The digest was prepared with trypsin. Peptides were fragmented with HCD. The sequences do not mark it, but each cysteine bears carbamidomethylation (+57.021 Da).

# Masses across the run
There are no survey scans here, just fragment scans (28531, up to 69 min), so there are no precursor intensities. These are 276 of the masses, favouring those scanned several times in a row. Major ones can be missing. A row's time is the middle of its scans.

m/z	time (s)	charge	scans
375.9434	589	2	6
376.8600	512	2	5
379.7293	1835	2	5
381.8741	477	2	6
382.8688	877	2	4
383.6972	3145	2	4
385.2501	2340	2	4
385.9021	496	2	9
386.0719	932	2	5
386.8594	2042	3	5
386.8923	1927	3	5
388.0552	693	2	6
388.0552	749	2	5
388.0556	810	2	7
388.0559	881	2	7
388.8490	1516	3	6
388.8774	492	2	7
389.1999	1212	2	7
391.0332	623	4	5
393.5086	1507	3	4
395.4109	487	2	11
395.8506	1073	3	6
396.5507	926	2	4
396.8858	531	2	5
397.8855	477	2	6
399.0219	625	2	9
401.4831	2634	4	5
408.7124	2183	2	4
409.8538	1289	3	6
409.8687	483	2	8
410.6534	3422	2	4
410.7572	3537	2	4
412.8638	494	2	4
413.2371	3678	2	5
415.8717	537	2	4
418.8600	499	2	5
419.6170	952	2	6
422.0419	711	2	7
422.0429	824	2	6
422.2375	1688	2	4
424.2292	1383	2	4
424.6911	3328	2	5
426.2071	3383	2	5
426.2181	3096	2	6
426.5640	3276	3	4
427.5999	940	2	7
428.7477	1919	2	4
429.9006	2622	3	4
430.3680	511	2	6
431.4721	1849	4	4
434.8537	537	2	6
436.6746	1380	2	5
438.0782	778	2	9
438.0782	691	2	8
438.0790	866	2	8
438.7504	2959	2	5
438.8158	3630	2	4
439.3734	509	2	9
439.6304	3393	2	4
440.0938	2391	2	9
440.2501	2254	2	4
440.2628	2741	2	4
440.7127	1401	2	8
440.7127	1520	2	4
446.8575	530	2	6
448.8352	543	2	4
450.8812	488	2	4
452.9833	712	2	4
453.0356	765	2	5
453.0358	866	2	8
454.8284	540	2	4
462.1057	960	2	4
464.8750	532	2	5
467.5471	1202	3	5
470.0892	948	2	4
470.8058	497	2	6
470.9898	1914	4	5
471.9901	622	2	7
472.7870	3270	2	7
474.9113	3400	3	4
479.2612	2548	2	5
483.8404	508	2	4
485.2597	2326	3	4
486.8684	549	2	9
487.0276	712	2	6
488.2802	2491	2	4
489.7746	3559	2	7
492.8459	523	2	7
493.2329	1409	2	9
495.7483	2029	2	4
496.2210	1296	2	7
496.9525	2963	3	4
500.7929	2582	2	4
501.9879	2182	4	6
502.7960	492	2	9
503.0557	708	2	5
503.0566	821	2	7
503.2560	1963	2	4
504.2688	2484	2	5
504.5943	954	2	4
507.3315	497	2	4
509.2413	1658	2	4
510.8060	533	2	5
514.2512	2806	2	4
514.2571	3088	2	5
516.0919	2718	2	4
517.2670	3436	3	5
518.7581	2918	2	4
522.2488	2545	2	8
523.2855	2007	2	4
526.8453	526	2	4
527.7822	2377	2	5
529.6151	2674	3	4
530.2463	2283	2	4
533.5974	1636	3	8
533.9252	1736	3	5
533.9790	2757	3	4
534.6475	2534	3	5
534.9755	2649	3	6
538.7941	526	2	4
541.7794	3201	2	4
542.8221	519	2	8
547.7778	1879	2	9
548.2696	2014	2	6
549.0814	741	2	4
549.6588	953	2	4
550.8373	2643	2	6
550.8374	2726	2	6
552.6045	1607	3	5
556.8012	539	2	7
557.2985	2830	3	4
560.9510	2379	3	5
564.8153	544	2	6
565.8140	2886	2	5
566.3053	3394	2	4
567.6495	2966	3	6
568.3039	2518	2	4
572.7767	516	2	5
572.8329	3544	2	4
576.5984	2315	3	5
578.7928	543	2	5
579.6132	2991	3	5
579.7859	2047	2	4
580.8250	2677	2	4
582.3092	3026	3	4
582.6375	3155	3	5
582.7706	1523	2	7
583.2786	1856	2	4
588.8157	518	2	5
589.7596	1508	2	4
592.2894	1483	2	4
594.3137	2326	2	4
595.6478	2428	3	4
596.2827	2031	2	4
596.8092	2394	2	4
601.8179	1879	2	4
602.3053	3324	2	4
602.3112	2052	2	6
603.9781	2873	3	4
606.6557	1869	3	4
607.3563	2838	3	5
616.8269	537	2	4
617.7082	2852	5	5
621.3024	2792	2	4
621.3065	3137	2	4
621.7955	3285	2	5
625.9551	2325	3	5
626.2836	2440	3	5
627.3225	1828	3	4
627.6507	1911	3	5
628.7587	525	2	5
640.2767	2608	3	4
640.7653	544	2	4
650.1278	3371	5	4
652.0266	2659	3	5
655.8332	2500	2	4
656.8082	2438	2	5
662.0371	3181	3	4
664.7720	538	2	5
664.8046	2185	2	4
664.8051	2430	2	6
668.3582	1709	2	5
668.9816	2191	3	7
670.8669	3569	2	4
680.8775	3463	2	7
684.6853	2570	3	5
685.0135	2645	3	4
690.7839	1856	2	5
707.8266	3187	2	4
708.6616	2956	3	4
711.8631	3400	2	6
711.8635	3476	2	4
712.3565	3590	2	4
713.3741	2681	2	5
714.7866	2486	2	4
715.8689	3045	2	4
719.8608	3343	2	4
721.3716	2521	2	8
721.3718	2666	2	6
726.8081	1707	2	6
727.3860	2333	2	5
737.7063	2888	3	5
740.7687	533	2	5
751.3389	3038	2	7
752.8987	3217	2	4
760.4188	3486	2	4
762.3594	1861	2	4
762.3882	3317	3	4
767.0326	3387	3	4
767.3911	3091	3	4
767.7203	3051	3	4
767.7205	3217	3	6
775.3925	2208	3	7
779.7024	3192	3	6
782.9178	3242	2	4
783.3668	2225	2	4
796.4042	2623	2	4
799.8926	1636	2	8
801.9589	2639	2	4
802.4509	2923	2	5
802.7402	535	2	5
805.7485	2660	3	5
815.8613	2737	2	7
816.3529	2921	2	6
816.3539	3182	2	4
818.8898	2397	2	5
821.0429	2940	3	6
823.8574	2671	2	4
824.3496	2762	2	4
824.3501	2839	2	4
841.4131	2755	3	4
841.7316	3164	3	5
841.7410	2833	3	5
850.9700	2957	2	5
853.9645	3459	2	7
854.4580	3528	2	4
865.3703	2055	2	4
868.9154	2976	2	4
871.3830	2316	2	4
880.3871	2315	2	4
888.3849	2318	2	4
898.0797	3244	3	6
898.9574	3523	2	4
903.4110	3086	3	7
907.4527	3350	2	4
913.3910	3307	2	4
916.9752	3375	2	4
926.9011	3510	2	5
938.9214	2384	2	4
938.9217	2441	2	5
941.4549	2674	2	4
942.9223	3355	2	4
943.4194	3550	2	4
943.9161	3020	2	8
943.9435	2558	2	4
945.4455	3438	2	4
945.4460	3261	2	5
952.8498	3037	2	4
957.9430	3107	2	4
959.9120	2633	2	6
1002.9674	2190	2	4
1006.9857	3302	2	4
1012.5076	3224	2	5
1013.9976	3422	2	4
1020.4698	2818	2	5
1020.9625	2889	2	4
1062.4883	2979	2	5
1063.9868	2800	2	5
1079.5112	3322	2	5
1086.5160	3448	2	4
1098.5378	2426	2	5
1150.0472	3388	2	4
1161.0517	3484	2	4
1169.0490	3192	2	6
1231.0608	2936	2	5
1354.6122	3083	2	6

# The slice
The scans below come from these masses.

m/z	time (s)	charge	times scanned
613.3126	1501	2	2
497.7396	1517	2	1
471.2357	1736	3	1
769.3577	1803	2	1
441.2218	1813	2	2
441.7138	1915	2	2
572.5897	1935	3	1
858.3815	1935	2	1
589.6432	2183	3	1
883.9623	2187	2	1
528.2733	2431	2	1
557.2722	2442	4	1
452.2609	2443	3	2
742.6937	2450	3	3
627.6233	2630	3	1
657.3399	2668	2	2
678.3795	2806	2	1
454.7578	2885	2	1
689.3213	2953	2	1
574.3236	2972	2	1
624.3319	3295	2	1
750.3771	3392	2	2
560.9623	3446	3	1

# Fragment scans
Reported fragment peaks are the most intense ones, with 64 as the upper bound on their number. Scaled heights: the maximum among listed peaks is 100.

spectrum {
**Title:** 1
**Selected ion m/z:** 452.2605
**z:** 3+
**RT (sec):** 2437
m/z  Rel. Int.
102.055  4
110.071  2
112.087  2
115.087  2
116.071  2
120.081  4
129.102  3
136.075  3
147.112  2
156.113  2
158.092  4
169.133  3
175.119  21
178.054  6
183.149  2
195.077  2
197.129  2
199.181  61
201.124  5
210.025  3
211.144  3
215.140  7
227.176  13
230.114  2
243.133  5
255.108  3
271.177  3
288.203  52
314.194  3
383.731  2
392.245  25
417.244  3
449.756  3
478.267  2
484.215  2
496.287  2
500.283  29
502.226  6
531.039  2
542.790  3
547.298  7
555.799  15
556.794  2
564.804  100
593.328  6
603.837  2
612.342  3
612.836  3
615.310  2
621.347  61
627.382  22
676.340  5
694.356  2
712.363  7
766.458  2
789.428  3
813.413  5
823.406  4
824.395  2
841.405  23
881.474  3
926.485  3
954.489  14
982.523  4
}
Likeliest peptide: LLETDRPLEIR
Chance of being right: 99%
Peak labels:
y9++	564.80
a2+	199.18
y10++	621.35
y2+	288.20
y8++	500.28
y6++	392.25
y5+	627.38
y1+	175.12
y9-H2O++	555.80
b2+	227.18
internal LE-CO	215.14
internal ETDR	502.23
internal LE	243.13
y1-NH3+	158.09
Imm-E	102.06
y8-NH3+	982.52
internal PL	211.14
y10-H2O++	612.34
y2-NH3+	271.18
y7++	449.76
y5++	314.19
y10-NH3++	612.84
y3+	417.24
y6-NH3+	766.46
internal PL-CO	183.15
internal RPLE	496.29
y6-NH3++	383.73
Imm-R-NH3	112.09

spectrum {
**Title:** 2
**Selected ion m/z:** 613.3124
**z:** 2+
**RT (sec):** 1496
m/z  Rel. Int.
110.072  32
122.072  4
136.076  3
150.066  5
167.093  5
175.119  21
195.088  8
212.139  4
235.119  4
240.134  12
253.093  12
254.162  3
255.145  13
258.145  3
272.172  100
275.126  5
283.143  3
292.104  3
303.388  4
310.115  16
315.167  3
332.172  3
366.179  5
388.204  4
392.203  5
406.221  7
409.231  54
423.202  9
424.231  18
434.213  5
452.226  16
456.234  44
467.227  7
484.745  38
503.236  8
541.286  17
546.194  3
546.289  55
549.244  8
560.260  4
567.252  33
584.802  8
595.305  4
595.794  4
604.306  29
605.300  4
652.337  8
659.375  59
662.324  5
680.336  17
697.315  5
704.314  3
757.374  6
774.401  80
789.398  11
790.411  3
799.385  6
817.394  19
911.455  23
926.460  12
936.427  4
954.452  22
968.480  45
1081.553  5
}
Likeliest peptide: GSLGHDIHHPR
Chance of being right: 99%
Peak labels:
y2+	272.17
y6+	774.40
y5+	659.38
y4+	546.29
y3+	409.23
y8+	968.48
y7++	456.23
y8++	484.75
b6+	567.25
Imm-H	110.07
prec-H2O++	604.31
y7+	911.46
b9+	954.45
y1+	175.12
b8+	817.39
a5+	424.23
y9++	541.29
b7+	680.34
b5+	452.23
internal GHD	310.12
y2-NH3+	255.15
a9+	926.46
b3-H2O+	240.13
internal HD	253.09
a8+	789.40
internal LGHD	423.20
internal GH	195.09
b6-H2O+	549.24
a7+	652.34
internal HDIH	503.24
y10++	584.80
b8-H2O+	799.39
y6-NH3+	757.37
b7-H2O+	662.32
internal GH-CO	167.09
b5-H2O+	434.21
internal HDI	366.18
y3-NH3+	392.20
b6-H2O++	275.13
internal HP	235.12
b3+	258.15
y2-H2O+	254.16
b4+	315.17

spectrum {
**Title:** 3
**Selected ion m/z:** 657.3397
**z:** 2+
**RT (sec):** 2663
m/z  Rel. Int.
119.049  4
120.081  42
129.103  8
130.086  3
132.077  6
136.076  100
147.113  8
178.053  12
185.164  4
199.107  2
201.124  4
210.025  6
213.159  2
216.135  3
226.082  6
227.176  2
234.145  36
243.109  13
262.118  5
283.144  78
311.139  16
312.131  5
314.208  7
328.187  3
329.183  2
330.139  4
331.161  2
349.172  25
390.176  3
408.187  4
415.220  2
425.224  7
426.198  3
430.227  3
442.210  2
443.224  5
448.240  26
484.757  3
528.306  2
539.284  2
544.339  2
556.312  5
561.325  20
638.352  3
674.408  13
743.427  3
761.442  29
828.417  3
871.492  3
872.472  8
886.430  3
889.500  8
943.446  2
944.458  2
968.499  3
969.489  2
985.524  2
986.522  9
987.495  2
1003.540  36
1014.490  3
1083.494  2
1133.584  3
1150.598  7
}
Likeliest peptide: YFNQSLIVDSK
Chance of being right: 99%
Peak labels:
Imm-Y	136.08
a2+	283.14
Imm-F	120.08
y9+	1003.54
y2+	234.15
y7+	761.44
y4+	448.24
y3+	349.17
y5+	561.33
b2+	311.14
internal NQ	243.11
y6+	674.41
y9-NH3+	986.52
y1-H2O+	129.10
y8+	889.50
y1+	147.11
y8-NH3+	872.47
internal SLI	314.21
internal FN	262.12
internal NQSL	443.22
internal NQS-H2O	312.13
internal NQS	330.14
internal SL	201.12
internal IV-CO	185.16
y2-H2O+	216.14
internal FNQ	390.18
internal IVD	328.19
y10-NH3+	1133.58
y8-H2O+	871.49
y1-NH3+	130.09
y4-H2O+	430.23
y7-H2O+	743.43
internal QSL	329.18
internal IV	213.16
internal IVDS	415.22
internal LI	227.18
y9-H2O+	985.52
y3-H2O+	331.16

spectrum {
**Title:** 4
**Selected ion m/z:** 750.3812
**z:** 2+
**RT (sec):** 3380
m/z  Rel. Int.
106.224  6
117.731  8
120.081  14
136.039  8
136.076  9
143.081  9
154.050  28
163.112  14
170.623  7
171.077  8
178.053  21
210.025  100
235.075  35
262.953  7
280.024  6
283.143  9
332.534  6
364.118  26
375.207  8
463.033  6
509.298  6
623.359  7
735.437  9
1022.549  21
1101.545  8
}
Likeliest peptide: SM[Oxidation]ELDTAINFLTK isolated at M+1
Chance of being right: 70%
Other possibilities: something else, probability 30%
Peak labels:
b2+	235.08
b3+	364.12
y9+	1022.55
Imm-F	120.08
y6+	735.44
b2-CH4SO+	171.08

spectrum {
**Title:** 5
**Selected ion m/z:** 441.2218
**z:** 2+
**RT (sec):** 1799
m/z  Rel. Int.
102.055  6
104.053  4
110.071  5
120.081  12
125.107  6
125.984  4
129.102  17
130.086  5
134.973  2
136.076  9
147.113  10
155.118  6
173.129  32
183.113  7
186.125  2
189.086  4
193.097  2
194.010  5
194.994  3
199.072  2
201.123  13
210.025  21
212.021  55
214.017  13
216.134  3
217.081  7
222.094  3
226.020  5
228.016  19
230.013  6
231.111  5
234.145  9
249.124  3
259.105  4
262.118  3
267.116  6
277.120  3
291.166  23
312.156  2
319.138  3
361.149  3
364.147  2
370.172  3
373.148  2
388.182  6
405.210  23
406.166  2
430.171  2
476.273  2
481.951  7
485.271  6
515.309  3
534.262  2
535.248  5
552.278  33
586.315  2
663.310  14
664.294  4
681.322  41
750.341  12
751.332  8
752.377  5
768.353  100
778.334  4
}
Likeliest peptide: LSEFNGSK
Chance of being right: 85%
Other possibilities: ISEFNGSK, probability 15%
Mass alone cannot separate the I and L versions.
Peak labels for the first candidate:
y7+	768.35
y6+	681.32
y5+	552.28
a2+	173.13
y4+	405.21
y3+	291.17
y1-H2O+	129.10
y6-H2O+	663.31
b2+	201.12
y7-H2O+	750.34
Imm-F	120.08
y1+	147.11
y2+	234.15
y7-NH3+	751.33
b2-H2O+	183.11
internal SE	217.08
Imm-E	102.06
y4-NH3+	388.18
y1-NH3+	130.09
y5-NH3+	535.25
internal NGS	259.11
y6-NH3+	664.29
internal SE-CO	189.09
y2-H2O+	216.13
internal EF	277.12
internal FN	262.12
internal EF-CO	249.12
internal FNG	319.14
internal SE-H2O	199.07
b3-H2O+	312.16
y5-H2O+	534.26

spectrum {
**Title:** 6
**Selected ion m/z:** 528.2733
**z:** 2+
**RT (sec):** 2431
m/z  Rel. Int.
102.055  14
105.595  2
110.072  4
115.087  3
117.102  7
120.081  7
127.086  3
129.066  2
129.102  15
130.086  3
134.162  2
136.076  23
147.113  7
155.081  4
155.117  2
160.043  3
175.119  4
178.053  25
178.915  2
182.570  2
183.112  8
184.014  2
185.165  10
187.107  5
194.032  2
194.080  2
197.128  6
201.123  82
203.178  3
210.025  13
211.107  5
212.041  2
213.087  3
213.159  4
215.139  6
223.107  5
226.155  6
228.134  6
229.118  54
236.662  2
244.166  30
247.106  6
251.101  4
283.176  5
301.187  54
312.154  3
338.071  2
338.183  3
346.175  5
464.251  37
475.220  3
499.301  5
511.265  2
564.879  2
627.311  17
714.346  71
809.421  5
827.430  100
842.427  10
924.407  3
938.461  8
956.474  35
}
Likeliest peptide: EVLSSTTYR
Chance of being right: 60%
Other possibilities: something else, probability 40%
Peak labels:
y7+	827.43
a2+	201.12
y6+	714.35
b2+	229.12
Imm-Y	136.08
y5+	627.31
a1+	102.06
internal VL-CO	185.17
y7-H2O+	809.42
b2-H2O+	211.11
internal VL	213.16
y1+	175.12
y2+	338.18

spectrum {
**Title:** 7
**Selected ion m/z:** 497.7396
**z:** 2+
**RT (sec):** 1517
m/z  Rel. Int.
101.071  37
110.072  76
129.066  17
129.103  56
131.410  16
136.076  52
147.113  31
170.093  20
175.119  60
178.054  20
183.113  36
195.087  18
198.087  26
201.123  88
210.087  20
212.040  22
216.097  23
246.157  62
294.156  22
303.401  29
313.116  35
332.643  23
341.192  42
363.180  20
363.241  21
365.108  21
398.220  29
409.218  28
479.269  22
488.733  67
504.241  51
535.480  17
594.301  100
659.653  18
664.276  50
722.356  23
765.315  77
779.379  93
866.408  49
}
Likeliest peptide: QSGGAGQYAR
Chance of being right: 99%
Peak labels:
y5+	594.30
y8+	779.38
prec-H2O++	488.73
y2+	246.16
y1+	175.12
Imm-Y	136.08
y9+	866.41
a1+	101.07
b4-NH3+	313.12
y3+	409.22
b2-H2O+	198.09
y7+	722.36
b2+	216.10
internal GA	129.07

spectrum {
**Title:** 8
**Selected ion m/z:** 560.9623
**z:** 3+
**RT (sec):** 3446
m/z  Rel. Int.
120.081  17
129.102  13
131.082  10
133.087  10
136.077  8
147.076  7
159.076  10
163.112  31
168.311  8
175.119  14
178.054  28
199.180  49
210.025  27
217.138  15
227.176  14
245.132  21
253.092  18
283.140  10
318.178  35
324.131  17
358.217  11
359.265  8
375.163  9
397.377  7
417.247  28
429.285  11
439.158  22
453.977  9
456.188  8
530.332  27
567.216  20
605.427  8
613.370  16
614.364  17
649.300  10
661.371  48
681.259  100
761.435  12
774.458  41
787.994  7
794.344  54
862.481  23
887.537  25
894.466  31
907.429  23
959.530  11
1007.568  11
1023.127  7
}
Likeliest peptide: DHADQNILIMLVGNK
Chance of being right: 99%
Peak labels:
b6+	681.26
b7+	794.34
internal IL-CO	199.18
y6+	661.37
y7+	774.46
y3+	318.18
y4+	417.25
y5+	530.33
y8+	887.54
b8+	907.43
b4+	439.16
internal IM	245.13
b5+	567.22
b2+	253.09
b3+	324.13
internal IM-CO	217.14
internal IL	227.18
y1-H2O+	129.10
internal LIM	358.22
y2++	131.08

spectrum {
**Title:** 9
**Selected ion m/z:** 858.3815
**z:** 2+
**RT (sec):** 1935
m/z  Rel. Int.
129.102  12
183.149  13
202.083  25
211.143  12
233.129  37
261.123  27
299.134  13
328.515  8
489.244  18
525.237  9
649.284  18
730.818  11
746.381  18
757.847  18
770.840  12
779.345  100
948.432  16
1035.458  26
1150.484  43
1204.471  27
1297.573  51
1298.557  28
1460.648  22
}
Likeliest peptide: GTPYFDSSDEKGQER
Chance of being right: 99%
Peak labels:
y13++	779.35
y11+	1297.57
y10+	1150.48
internal PY-CO	233.13
internal PY	261.12
y9+	1035.46
y12+	1460.65
y6+	746.38
y11++	649.28
y4+	489.24
y8+	948.43
y13-NH3++	770.84
y12++	730.82

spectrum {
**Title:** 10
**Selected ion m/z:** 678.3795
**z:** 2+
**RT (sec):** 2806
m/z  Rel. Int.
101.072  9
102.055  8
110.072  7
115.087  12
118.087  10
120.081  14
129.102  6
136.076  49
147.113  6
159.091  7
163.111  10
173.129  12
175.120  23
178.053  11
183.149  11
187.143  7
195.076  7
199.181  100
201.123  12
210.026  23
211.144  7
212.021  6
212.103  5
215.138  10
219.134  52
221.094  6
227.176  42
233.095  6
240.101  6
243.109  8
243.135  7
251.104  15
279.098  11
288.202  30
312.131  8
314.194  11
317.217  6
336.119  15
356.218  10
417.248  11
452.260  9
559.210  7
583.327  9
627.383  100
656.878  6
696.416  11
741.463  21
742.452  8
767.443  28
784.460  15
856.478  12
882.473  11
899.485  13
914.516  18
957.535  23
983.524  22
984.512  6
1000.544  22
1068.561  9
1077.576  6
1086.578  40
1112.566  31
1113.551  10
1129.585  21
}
Compared with scan 1, this peptide measures about 0.98 Da heavier. Recurring here: that scan's b2+, y1+, y2+, y3+, y5+ and y5++.
Likeliest peptide: LLETDR[Deamidated]PLEIR
Chance of being right: 90%
Peak labels:
y5+	627.38
a2+	199.18
b2+	227.18
y9-NH3+	1112.57
y2+	288.20
y6-NH3+	767.44
y1+	175.12
y8-NH3+	983.52
y8+	1000.54
y9+	1129.59
y6+	784.46
y7+	899.49
internal PL-CO	183.15
y7-NH3+	882.47
y5++	314.19
y3+	417.25
internal LE-CO	215.14
b3+	356.22
b9+	1068.56
Imm-E	102.06
internal PL	211.14
internal LE	243.14

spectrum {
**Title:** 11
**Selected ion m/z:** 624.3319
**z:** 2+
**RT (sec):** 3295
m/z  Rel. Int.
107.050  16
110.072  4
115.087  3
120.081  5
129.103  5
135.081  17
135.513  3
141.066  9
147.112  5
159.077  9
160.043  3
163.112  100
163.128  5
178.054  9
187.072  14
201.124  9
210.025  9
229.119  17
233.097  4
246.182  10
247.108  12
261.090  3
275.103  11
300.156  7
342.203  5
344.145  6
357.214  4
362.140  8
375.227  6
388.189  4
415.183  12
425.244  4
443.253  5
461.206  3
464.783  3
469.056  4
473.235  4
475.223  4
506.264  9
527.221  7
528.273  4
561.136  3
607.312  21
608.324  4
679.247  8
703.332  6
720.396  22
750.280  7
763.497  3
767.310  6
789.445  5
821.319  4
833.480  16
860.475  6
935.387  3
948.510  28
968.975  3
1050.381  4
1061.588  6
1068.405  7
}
Likeliest peptide: ADIDLLTMEVK
Chance of being right: 99%
Peak labels:
y8+	948.51
y6+	720.40
y5+	607.31
y7+	833.48
b2+	187.07
b4+	415.18
y2+	246.18
y4+	506.26
a2+	159.08
internal TME	362.14
b3+	300.16
y3+	375.23
y9+	1061.59
internal DID	344.15
y1+	147.11
internal DLLT	443.25
internal IDL	342.20
y1-H2O+	129.10
y3-H2O+	357.21
b5+	528.27
internal LTME	475.22
internal TMEV	461.21

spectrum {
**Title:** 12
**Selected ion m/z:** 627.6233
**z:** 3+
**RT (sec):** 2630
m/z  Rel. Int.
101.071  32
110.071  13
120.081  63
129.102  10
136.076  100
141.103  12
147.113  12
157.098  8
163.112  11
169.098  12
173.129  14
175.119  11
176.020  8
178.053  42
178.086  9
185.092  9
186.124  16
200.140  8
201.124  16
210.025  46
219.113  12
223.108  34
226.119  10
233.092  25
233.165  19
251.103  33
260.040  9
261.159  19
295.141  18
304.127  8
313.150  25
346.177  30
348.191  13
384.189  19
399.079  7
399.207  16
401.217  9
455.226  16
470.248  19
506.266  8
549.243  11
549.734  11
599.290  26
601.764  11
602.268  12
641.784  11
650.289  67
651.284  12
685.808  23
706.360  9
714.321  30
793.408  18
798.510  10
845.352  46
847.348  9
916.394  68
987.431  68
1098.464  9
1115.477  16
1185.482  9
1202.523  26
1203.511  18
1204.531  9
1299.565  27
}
Likeliest peptide: YSIFAPSQAAMDEAHSR
Chance of being right: 99%
Peak labels:
Imm-Y	136.08
y9+	987.43
y8+	916.39
y12++	650.29
Imm-F	120.08
y7+	845.35
a2+	223.11
b2+	251.10
Imm-Q	101.07
b3-H2O+	346.18
y6+	714.32
y12+	1299.57
y5+	599.29
y11+	1202.52
internal PSQ	313.15
b2-H2O+	233.09
y13++	685.81
y4+	470.25
internal IF	261.16
internal IF-CO	233.17
internal APSQ	384.19
internal PSQ-H2O	295.14
internal PSQAA	455.23
y3+	399.21
y10+	1115.48
internal SI	201.12
internal SI-CO	173.13
Imm-H	110.07
internal SIF	348.19
internal FA	219.11
internal AP-CO	141.10
internal AP	169.10
y11++ isotope	602.27
y10-H2O++	549.24
y11++	601.76
y1+	175.12
y10-NH3++	549.73
y12-NH3++	641.78
y11-NH3+	1185.48
y10-NH3+	1098.46
internal PS	185.09
internal PS-CO	157.10

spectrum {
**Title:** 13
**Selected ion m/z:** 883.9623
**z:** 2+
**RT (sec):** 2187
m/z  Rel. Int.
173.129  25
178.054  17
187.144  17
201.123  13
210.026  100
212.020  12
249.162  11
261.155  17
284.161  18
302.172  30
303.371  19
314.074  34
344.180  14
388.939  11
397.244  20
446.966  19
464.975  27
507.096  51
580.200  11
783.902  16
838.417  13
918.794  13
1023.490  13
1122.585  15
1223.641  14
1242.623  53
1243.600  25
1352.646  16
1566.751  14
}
Likeliest peptide: SITIETVDKDKFENK
Chance of being right: 90%
Peak labels:
b3+	302.17
a2+	173.13
b4-H2O+	397.24
b3-H2O+	284.16
y2+	261.16
y11+	1352.65
y13++	783.90
y9+	1122.59
y10+	1223.64
internal TIE	344.18
b2+	201.12

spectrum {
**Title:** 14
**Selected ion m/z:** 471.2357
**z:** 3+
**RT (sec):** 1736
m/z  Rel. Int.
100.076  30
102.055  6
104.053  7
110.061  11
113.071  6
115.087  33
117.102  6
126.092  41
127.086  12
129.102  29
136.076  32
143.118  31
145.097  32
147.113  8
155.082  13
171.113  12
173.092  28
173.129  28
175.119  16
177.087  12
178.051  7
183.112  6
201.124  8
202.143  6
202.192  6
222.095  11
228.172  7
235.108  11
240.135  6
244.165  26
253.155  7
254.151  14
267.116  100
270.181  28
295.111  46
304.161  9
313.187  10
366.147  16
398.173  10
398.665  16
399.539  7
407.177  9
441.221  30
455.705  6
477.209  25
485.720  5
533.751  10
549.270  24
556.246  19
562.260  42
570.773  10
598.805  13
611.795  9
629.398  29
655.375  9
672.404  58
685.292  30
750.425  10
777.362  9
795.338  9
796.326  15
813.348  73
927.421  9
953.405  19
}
Likeliest peptide: ATVGLR[Deamidated]QEDHER
Chance of being right: 90%
Peak labels:
y6+	813.35
y9-NH3++	562.26
a2+	145.10
y3+	441.22
y5+	685.29
internal VGL	270.18
b2+	173.09
a3+	244.17
y7-NH3++	477.21
y4+	556.25
y7-NH3+	953.41
y6-NH3++	398.67
y1+	175.12
y6-NH3+	796.33
b3-H2O+	254.15
b2-H2O+	155.08
y6-H2O++	398.17
y9++	570.77
y8-NH3++	533.75
y2+	304.16
y6++	407.18
y10-NH3++	611.80
y6-H2O+	795.34
Imm-E	102.06
y7++	485.72

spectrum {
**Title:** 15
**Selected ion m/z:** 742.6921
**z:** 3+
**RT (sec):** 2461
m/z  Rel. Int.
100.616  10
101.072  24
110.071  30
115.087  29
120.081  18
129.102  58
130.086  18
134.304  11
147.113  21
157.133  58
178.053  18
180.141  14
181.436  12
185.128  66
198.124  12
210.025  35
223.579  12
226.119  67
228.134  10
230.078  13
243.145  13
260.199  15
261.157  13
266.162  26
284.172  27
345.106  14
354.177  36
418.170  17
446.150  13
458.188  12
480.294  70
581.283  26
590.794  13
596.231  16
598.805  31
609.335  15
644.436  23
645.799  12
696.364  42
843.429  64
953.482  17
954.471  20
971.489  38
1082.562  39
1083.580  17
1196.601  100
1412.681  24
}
Likeliest peptide: LALNDDTASEPQQFSEPVHK
Chance of being right: 99%
Peak labels:
y10+	1196.60
y4+	480.29
internal PQ	226.12
b2+	185.13
y7+	843.43
a2+	157.13
y1-H2O+	129.10
y6+	696.36
y8+	971.49
internal PQQ	354.18
y10++	598.81
Imm-H	110.07
y2+	284.17
y2-H2O+	266.16
Imm-Q	101.07
y12+	1412.68
y1+	147.11
y8-NH3+	954.47
y1-NH3+	130.09
Imm-F	120.08
y8-H2O+	953.48
y5+	609.34
internal NDD	345.11
internal ND	230.08
internal NDDT	446.15
internal PQ-CO	198.12
internal LNDD	458.19
internal LN	228.13

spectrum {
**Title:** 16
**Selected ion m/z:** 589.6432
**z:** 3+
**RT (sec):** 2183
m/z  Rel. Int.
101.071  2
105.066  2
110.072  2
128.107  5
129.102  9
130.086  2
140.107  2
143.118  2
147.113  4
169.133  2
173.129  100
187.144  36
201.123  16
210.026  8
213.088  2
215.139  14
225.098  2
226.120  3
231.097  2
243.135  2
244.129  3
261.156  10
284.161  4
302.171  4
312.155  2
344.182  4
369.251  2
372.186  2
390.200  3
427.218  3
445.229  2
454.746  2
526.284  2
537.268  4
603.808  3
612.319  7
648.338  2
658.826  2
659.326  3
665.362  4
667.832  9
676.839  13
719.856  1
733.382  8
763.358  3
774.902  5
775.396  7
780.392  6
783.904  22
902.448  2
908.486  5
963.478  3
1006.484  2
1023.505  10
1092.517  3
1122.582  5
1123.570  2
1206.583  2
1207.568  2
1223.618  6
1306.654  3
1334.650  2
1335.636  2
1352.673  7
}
Same neutral mass as scan 13, at another charge and at about the same time. Shared peaks include scan 13's b2+, b3+, y2+, y9+, y10+, y11+ and y13++.
Likeliest peptide: SITIETVDKDKFENK
Chance of being right: 99%
Peak labels:
a2+	173.13
internal IT-CO	187.14
y13++	783.90
b2+	201.12
internal IT	215.14
y11++	676.84
y8+	1023.51
y2+	261.16
y1-H2O+	129.10
y11-H2O++	667.83
y12++	733.38
y10++	612.32
y13-NH3++	775.40
y11+	1352.67
y6+	780.39
y10+	1223.62
y7+	908.49
y9+	1122.58
y13-H2O++	774.90
y5+	665.36
b3-H2O+	284.16
internal TIE	344.18
b3+	302.17
y1+	147.11
y4+	537.27
y10-NH3++	603.81
y2-NH3+	244.13
y6-NH3+	763.36
y3+	390.20
internal ET	231.10
internal ET-H2O	213.09
internal TIET	445.23
y11-NH3+	1335.64
y1-NH3+	130.09
internal IE	243.14
y3-H2O+	372.19
y8-NH3+	1006.48
y7++	454.75
y11-H2O+	1334.65
y5-NH3+	648.34
b5-H2O+	526.28

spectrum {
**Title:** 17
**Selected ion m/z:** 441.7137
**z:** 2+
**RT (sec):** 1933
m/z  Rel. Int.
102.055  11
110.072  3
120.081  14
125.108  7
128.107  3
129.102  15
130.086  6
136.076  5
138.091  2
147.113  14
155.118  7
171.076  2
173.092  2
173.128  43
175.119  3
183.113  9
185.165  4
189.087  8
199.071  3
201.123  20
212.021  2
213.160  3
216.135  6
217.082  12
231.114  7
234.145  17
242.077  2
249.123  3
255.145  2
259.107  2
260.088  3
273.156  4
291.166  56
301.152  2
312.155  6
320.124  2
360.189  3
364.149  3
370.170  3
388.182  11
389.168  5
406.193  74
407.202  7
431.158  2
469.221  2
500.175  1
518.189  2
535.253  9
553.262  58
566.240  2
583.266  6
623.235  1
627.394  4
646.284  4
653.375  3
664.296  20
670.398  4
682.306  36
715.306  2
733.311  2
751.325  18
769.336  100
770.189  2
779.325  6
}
Against scan 5, this peptide measures about 0.98 Da heavier. Shared peaks include scan 5's b2+, y1+, y2+ and y3+. Moved by the same mass: scan 5's y4+ to 406.19, y5+ to 553.26, y6+ to 682.31, y7+ to 769.34.
Likeliest peptide: LSEFN[Deamidated]GSK
Chance of being right: 95%
Peak labels:
y7+	769.34
y4+	406.19
y5+	553.26
y3+	291.17
a2+	173.13
y6+	682.31
b2+	201.12
y6-H2O+	664.30
y7-H2O+	751.33
y2+	234.15
y1-H2O+	129.10
Imm-F	120.08
y1+	147.11
internal SE	217.08
Imm-E	102.06
y4-H2O+	388.18
y5-H2O+	535.25
b2-H2O+	183.11
internal SE-CO	189.09
y2-H2O+	216.14
b3-H2O+	312.16
y1-NH3+	130.09
y4-NH3+	389.17
y3-H2O+	273.16
internal SE-H2O	199.07
internal SEF	364.15
internal N[Deamidated]GS	260.09
internal FN[Deamidated]G	320.12
internal N[Deamidated]GS-H2O	242.08

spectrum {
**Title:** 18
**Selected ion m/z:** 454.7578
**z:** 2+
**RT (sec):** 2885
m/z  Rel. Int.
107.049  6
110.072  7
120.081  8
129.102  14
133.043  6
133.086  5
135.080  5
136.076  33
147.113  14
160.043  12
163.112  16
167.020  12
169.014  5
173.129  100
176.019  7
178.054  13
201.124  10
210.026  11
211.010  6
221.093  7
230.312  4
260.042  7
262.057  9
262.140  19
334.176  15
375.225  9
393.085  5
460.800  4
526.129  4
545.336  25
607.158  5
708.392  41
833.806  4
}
Likeliest peptide: SLYGLLDK
Chance of being right: 80%
Other possibilities: SIYTSPIK, probability 5%; something else, probability 15%
The evidence is split between these peptides.
Peak labels for the first candidate:
a2+	173.13
y6+	708.39
Imm-Y	136.08
y5+	545.34
y2+	262.14
internal LYG	334.18
y1+	147.11
y1-H2O+	129.10
b2+	201.12
y3+	375.23
internal YG	221.09

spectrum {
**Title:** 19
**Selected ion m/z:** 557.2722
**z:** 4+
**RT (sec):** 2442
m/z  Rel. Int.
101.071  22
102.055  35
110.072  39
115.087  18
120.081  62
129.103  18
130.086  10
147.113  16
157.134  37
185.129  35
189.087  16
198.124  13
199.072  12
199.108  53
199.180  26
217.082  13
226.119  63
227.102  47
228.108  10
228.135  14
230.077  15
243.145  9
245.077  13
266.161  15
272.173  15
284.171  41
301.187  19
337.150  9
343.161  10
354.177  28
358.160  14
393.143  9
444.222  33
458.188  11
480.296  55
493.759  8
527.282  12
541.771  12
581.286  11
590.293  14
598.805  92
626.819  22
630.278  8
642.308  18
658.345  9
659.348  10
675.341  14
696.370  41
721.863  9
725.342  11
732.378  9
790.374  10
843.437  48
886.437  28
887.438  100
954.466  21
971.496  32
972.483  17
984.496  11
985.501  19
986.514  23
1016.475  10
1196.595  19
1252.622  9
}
The same neutral mass as scan 15, in a different charge state and at about the same time. Shared peaks include that scan's y1+, y2+, y4+, y6+, y7+, y8+, y10+ and y10++.
Likeliest peptide: LALNDDTASEPQQFSEPVHK
Chance of being right: 99%
Peak labels:
y10++	598.81
internal PQ	226.12
Imm-F	120.08
y4+	480.30
internal EP-CO	199.11
y7+	843.44
internal EP	227.10
y6+	696.37
y2+	284.17
Imm-H	110.07
a2+	157.13
b2+	185.13
Imm-E	102.06
y8+	971.50
internal PQQ	354.18
Imm-Q	101.07
y8-NH3+	954.47
y10+	1196.60
y1-H2O+	129.10
b6+	642.31
y1+	147.11
internal DT-CO	189.09
internal ND	230.08
y2-H2O+	266.16
y10-NH3++	590.29
internal LN	228.14
internal DT	217.08
internal PQ-CO	198.12
y9-NH3++	541.77
internal DT-H2O	199.07
b5+	527.28
internal LNDD	458.19
b7-H2O+	725.34
y1-NH3+	130.09
internal LND	343.16

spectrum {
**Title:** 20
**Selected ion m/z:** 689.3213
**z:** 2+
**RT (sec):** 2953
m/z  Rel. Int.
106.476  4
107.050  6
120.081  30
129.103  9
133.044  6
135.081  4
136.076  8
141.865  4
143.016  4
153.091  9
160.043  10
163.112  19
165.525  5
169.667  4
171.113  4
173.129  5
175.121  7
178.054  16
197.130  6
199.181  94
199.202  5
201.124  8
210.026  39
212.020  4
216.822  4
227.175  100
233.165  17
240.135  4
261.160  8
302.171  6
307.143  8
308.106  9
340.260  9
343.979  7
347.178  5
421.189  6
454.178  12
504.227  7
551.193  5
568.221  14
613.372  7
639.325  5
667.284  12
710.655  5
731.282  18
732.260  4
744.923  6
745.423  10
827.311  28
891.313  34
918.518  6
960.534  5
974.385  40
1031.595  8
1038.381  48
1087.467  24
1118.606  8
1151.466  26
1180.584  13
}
Likeliest peptide: ILIFCYNM[Oxidation]CK
Chance of being right: 99%
Peak labels:
b2+	227.18
a2+	199.18
y7+	1038.38
y7-CH4SO+	974.39
y6+	891.31
Imm-F	120.08
y6-CH4SO+	827.31
y8+	1151.47
y8-CH4SO+	1087.47
y5+	731.28
internal IF-CO	233.17
y4+	568.22
y5-CH4SO+	667.28
y3+	454.18
y1-H2O+	129.10
b3+	340.26
internal FC	308.11
Imm-Y	136.08
internal IF	261.16
y2+	307.14
Imm-C(cam)	133.04
internal IFC	421.19
y4-NH3+	551.19

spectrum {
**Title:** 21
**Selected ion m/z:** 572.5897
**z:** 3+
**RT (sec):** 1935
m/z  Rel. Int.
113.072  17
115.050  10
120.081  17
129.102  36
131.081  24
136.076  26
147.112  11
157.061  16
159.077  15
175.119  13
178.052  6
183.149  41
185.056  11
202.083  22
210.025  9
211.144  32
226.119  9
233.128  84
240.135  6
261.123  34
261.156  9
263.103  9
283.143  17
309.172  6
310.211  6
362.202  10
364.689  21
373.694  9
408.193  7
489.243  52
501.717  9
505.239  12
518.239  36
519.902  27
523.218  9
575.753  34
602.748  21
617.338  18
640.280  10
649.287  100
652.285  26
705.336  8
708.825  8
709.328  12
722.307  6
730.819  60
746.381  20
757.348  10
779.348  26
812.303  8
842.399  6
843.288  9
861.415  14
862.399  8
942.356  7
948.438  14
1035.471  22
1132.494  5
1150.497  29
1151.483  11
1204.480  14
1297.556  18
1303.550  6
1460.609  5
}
The same neutral mass as scan 9, at another charge and at about the same time. Recurring here: that scan's y6+, y8+, y9+, y10+, y11+, y11++, y12++ and y13++.
Likeliest peptide: GTPYFDSSDEKGQER
Chance of being right: 99%
Peak labels:
y11++	649.29
internal PY-CO	233.13
y12++	730.82
y4+	489.24
y9++	518.24
internal PY	261.12
y10++	575.75
y10+	1150.50
y13+++	519.90
y13++	779.35
Imm-Y	136.08
a2+	131.08
y9+	1035.47
y6-H2O++	364.69
y6+	746.38
y5+	617.34
y11+	1297.56
Imm-F	120.08
b2+	159.08
y8+	948.44
y1+	175.12
y11-H2O++	640.28
internal FD	263.10
y6++	373.69
internal PYFD	523.22
internal PYF	408.19
y5++	309.17
y12-NH3++	722.31
y10-H2O+	1132.49

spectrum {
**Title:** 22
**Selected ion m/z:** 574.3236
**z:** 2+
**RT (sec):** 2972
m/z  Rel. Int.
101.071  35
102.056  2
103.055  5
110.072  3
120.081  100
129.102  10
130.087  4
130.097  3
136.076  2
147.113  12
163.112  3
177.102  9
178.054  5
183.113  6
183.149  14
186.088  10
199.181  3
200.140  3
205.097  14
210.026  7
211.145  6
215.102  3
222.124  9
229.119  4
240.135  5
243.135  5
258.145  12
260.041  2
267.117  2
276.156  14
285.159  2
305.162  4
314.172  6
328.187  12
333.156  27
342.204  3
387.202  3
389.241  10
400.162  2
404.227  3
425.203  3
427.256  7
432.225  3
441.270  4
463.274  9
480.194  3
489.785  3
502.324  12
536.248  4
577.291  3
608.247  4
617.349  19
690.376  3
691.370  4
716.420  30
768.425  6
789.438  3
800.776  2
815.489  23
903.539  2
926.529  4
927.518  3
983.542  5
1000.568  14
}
Likeliest peptide: FGQVVDLIEK
Chance of being right: 99%
Peak labels:
Imm-F	120.08
Imm-Q	101.07
y6+	716.42
b3+	333.16
y7+	815.49
y5+	617.35
y2+	276.16
b2+	205.10
y9+	1000.57
y1+	147.11
y2-H2O+	258.15
y4+	502.32
internal VDL	328.19
y3+	389.24
y1-H2O+	129.10
internal GQ	186.09
a2+	177.10
y8-H2O++	463.27
internal VVDL	427.26
internal VVD	314.17
y9-NH3+	983.54
internal IE	243.14
y1-NH3+	130.09
internal VDLI	441.27
y8-NH3+	926.53
internal DL	229.12
a3+	305.16
a4+	404.23
internal DLI	342.20
b4+	432.23
internal VD	215.10
Imm-E	102.06

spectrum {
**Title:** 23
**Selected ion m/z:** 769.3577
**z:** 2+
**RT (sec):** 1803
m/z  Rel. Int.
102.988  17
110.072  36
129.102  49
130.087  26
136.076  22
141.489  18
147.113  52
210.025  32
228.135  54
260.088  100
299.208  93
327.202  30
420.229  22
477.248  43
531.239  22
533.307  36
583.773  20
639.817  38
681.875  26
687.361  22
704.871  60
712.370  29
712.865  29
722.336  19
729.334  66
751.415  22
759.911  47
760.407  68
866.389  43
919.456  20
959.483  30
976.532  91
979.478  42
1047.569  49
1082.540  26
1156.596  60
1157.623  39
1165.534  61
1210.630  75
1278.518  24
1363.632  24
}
Likeliest peptide: SGDIGELHHDGCIK
Chance of being right: 99%
Peak labels:
b3+	260.09
y6+	729.33
y10+	1165.53
y1+	147.11
y1-H2O+	129.10
y4+	477.25
y7+	866.39
y8+	979.48
y11++	639.82
Imm-H	110.07
y1-NH3+	130.09
b12+	1278.52
y3+	420.23
b10++	531.24

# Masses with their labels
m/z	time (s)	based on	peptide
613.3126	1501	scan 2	GSLGHDIHHPR
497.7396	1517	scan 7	QSGGAGQYAR
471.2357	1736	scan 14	ATVGLR[Deamidated]QEDHER
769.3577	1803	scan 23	SGDIGELHHDGCIK
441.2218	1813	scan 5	LSEFNGSK
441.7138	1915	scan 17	LSEFN[Deamidated]GSK
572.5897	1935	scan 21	GTPYFDSSDEKGQER
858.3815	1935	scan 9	GTPYFDSSDEKGQER
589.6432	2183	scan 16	SITIETVDKDKFENK
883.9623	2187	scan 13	SITIETVDKDKFENK
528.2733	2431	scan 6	EVLSSTTYR (uncertain)
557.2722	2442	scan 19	LALNDDTASEPQQFSEPVHK
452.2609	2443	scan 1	LLETDRPLEIR
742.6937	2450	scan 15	LALNDDTASEPQQFSEPVHK
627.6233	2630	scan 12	YSIFAPSQAAMDEAHSR
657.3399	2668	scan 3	YFNQSLIVDSK
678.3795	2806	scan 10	LLETDR[Deamidated]PLEIR
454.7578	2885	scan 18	SLYGLLDK (uncertain)
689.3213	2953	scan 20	ILIFCYNM[Oxidation]CK
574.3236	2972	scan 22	FGQVVDLIEK
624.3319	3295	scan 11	ADIDLLTMEVK
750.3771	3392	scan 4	SM[Oxidation]ELDTAINFLTK isolated at M+1 (uncertain)
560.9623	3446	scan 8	DHADQNILIMLVGNK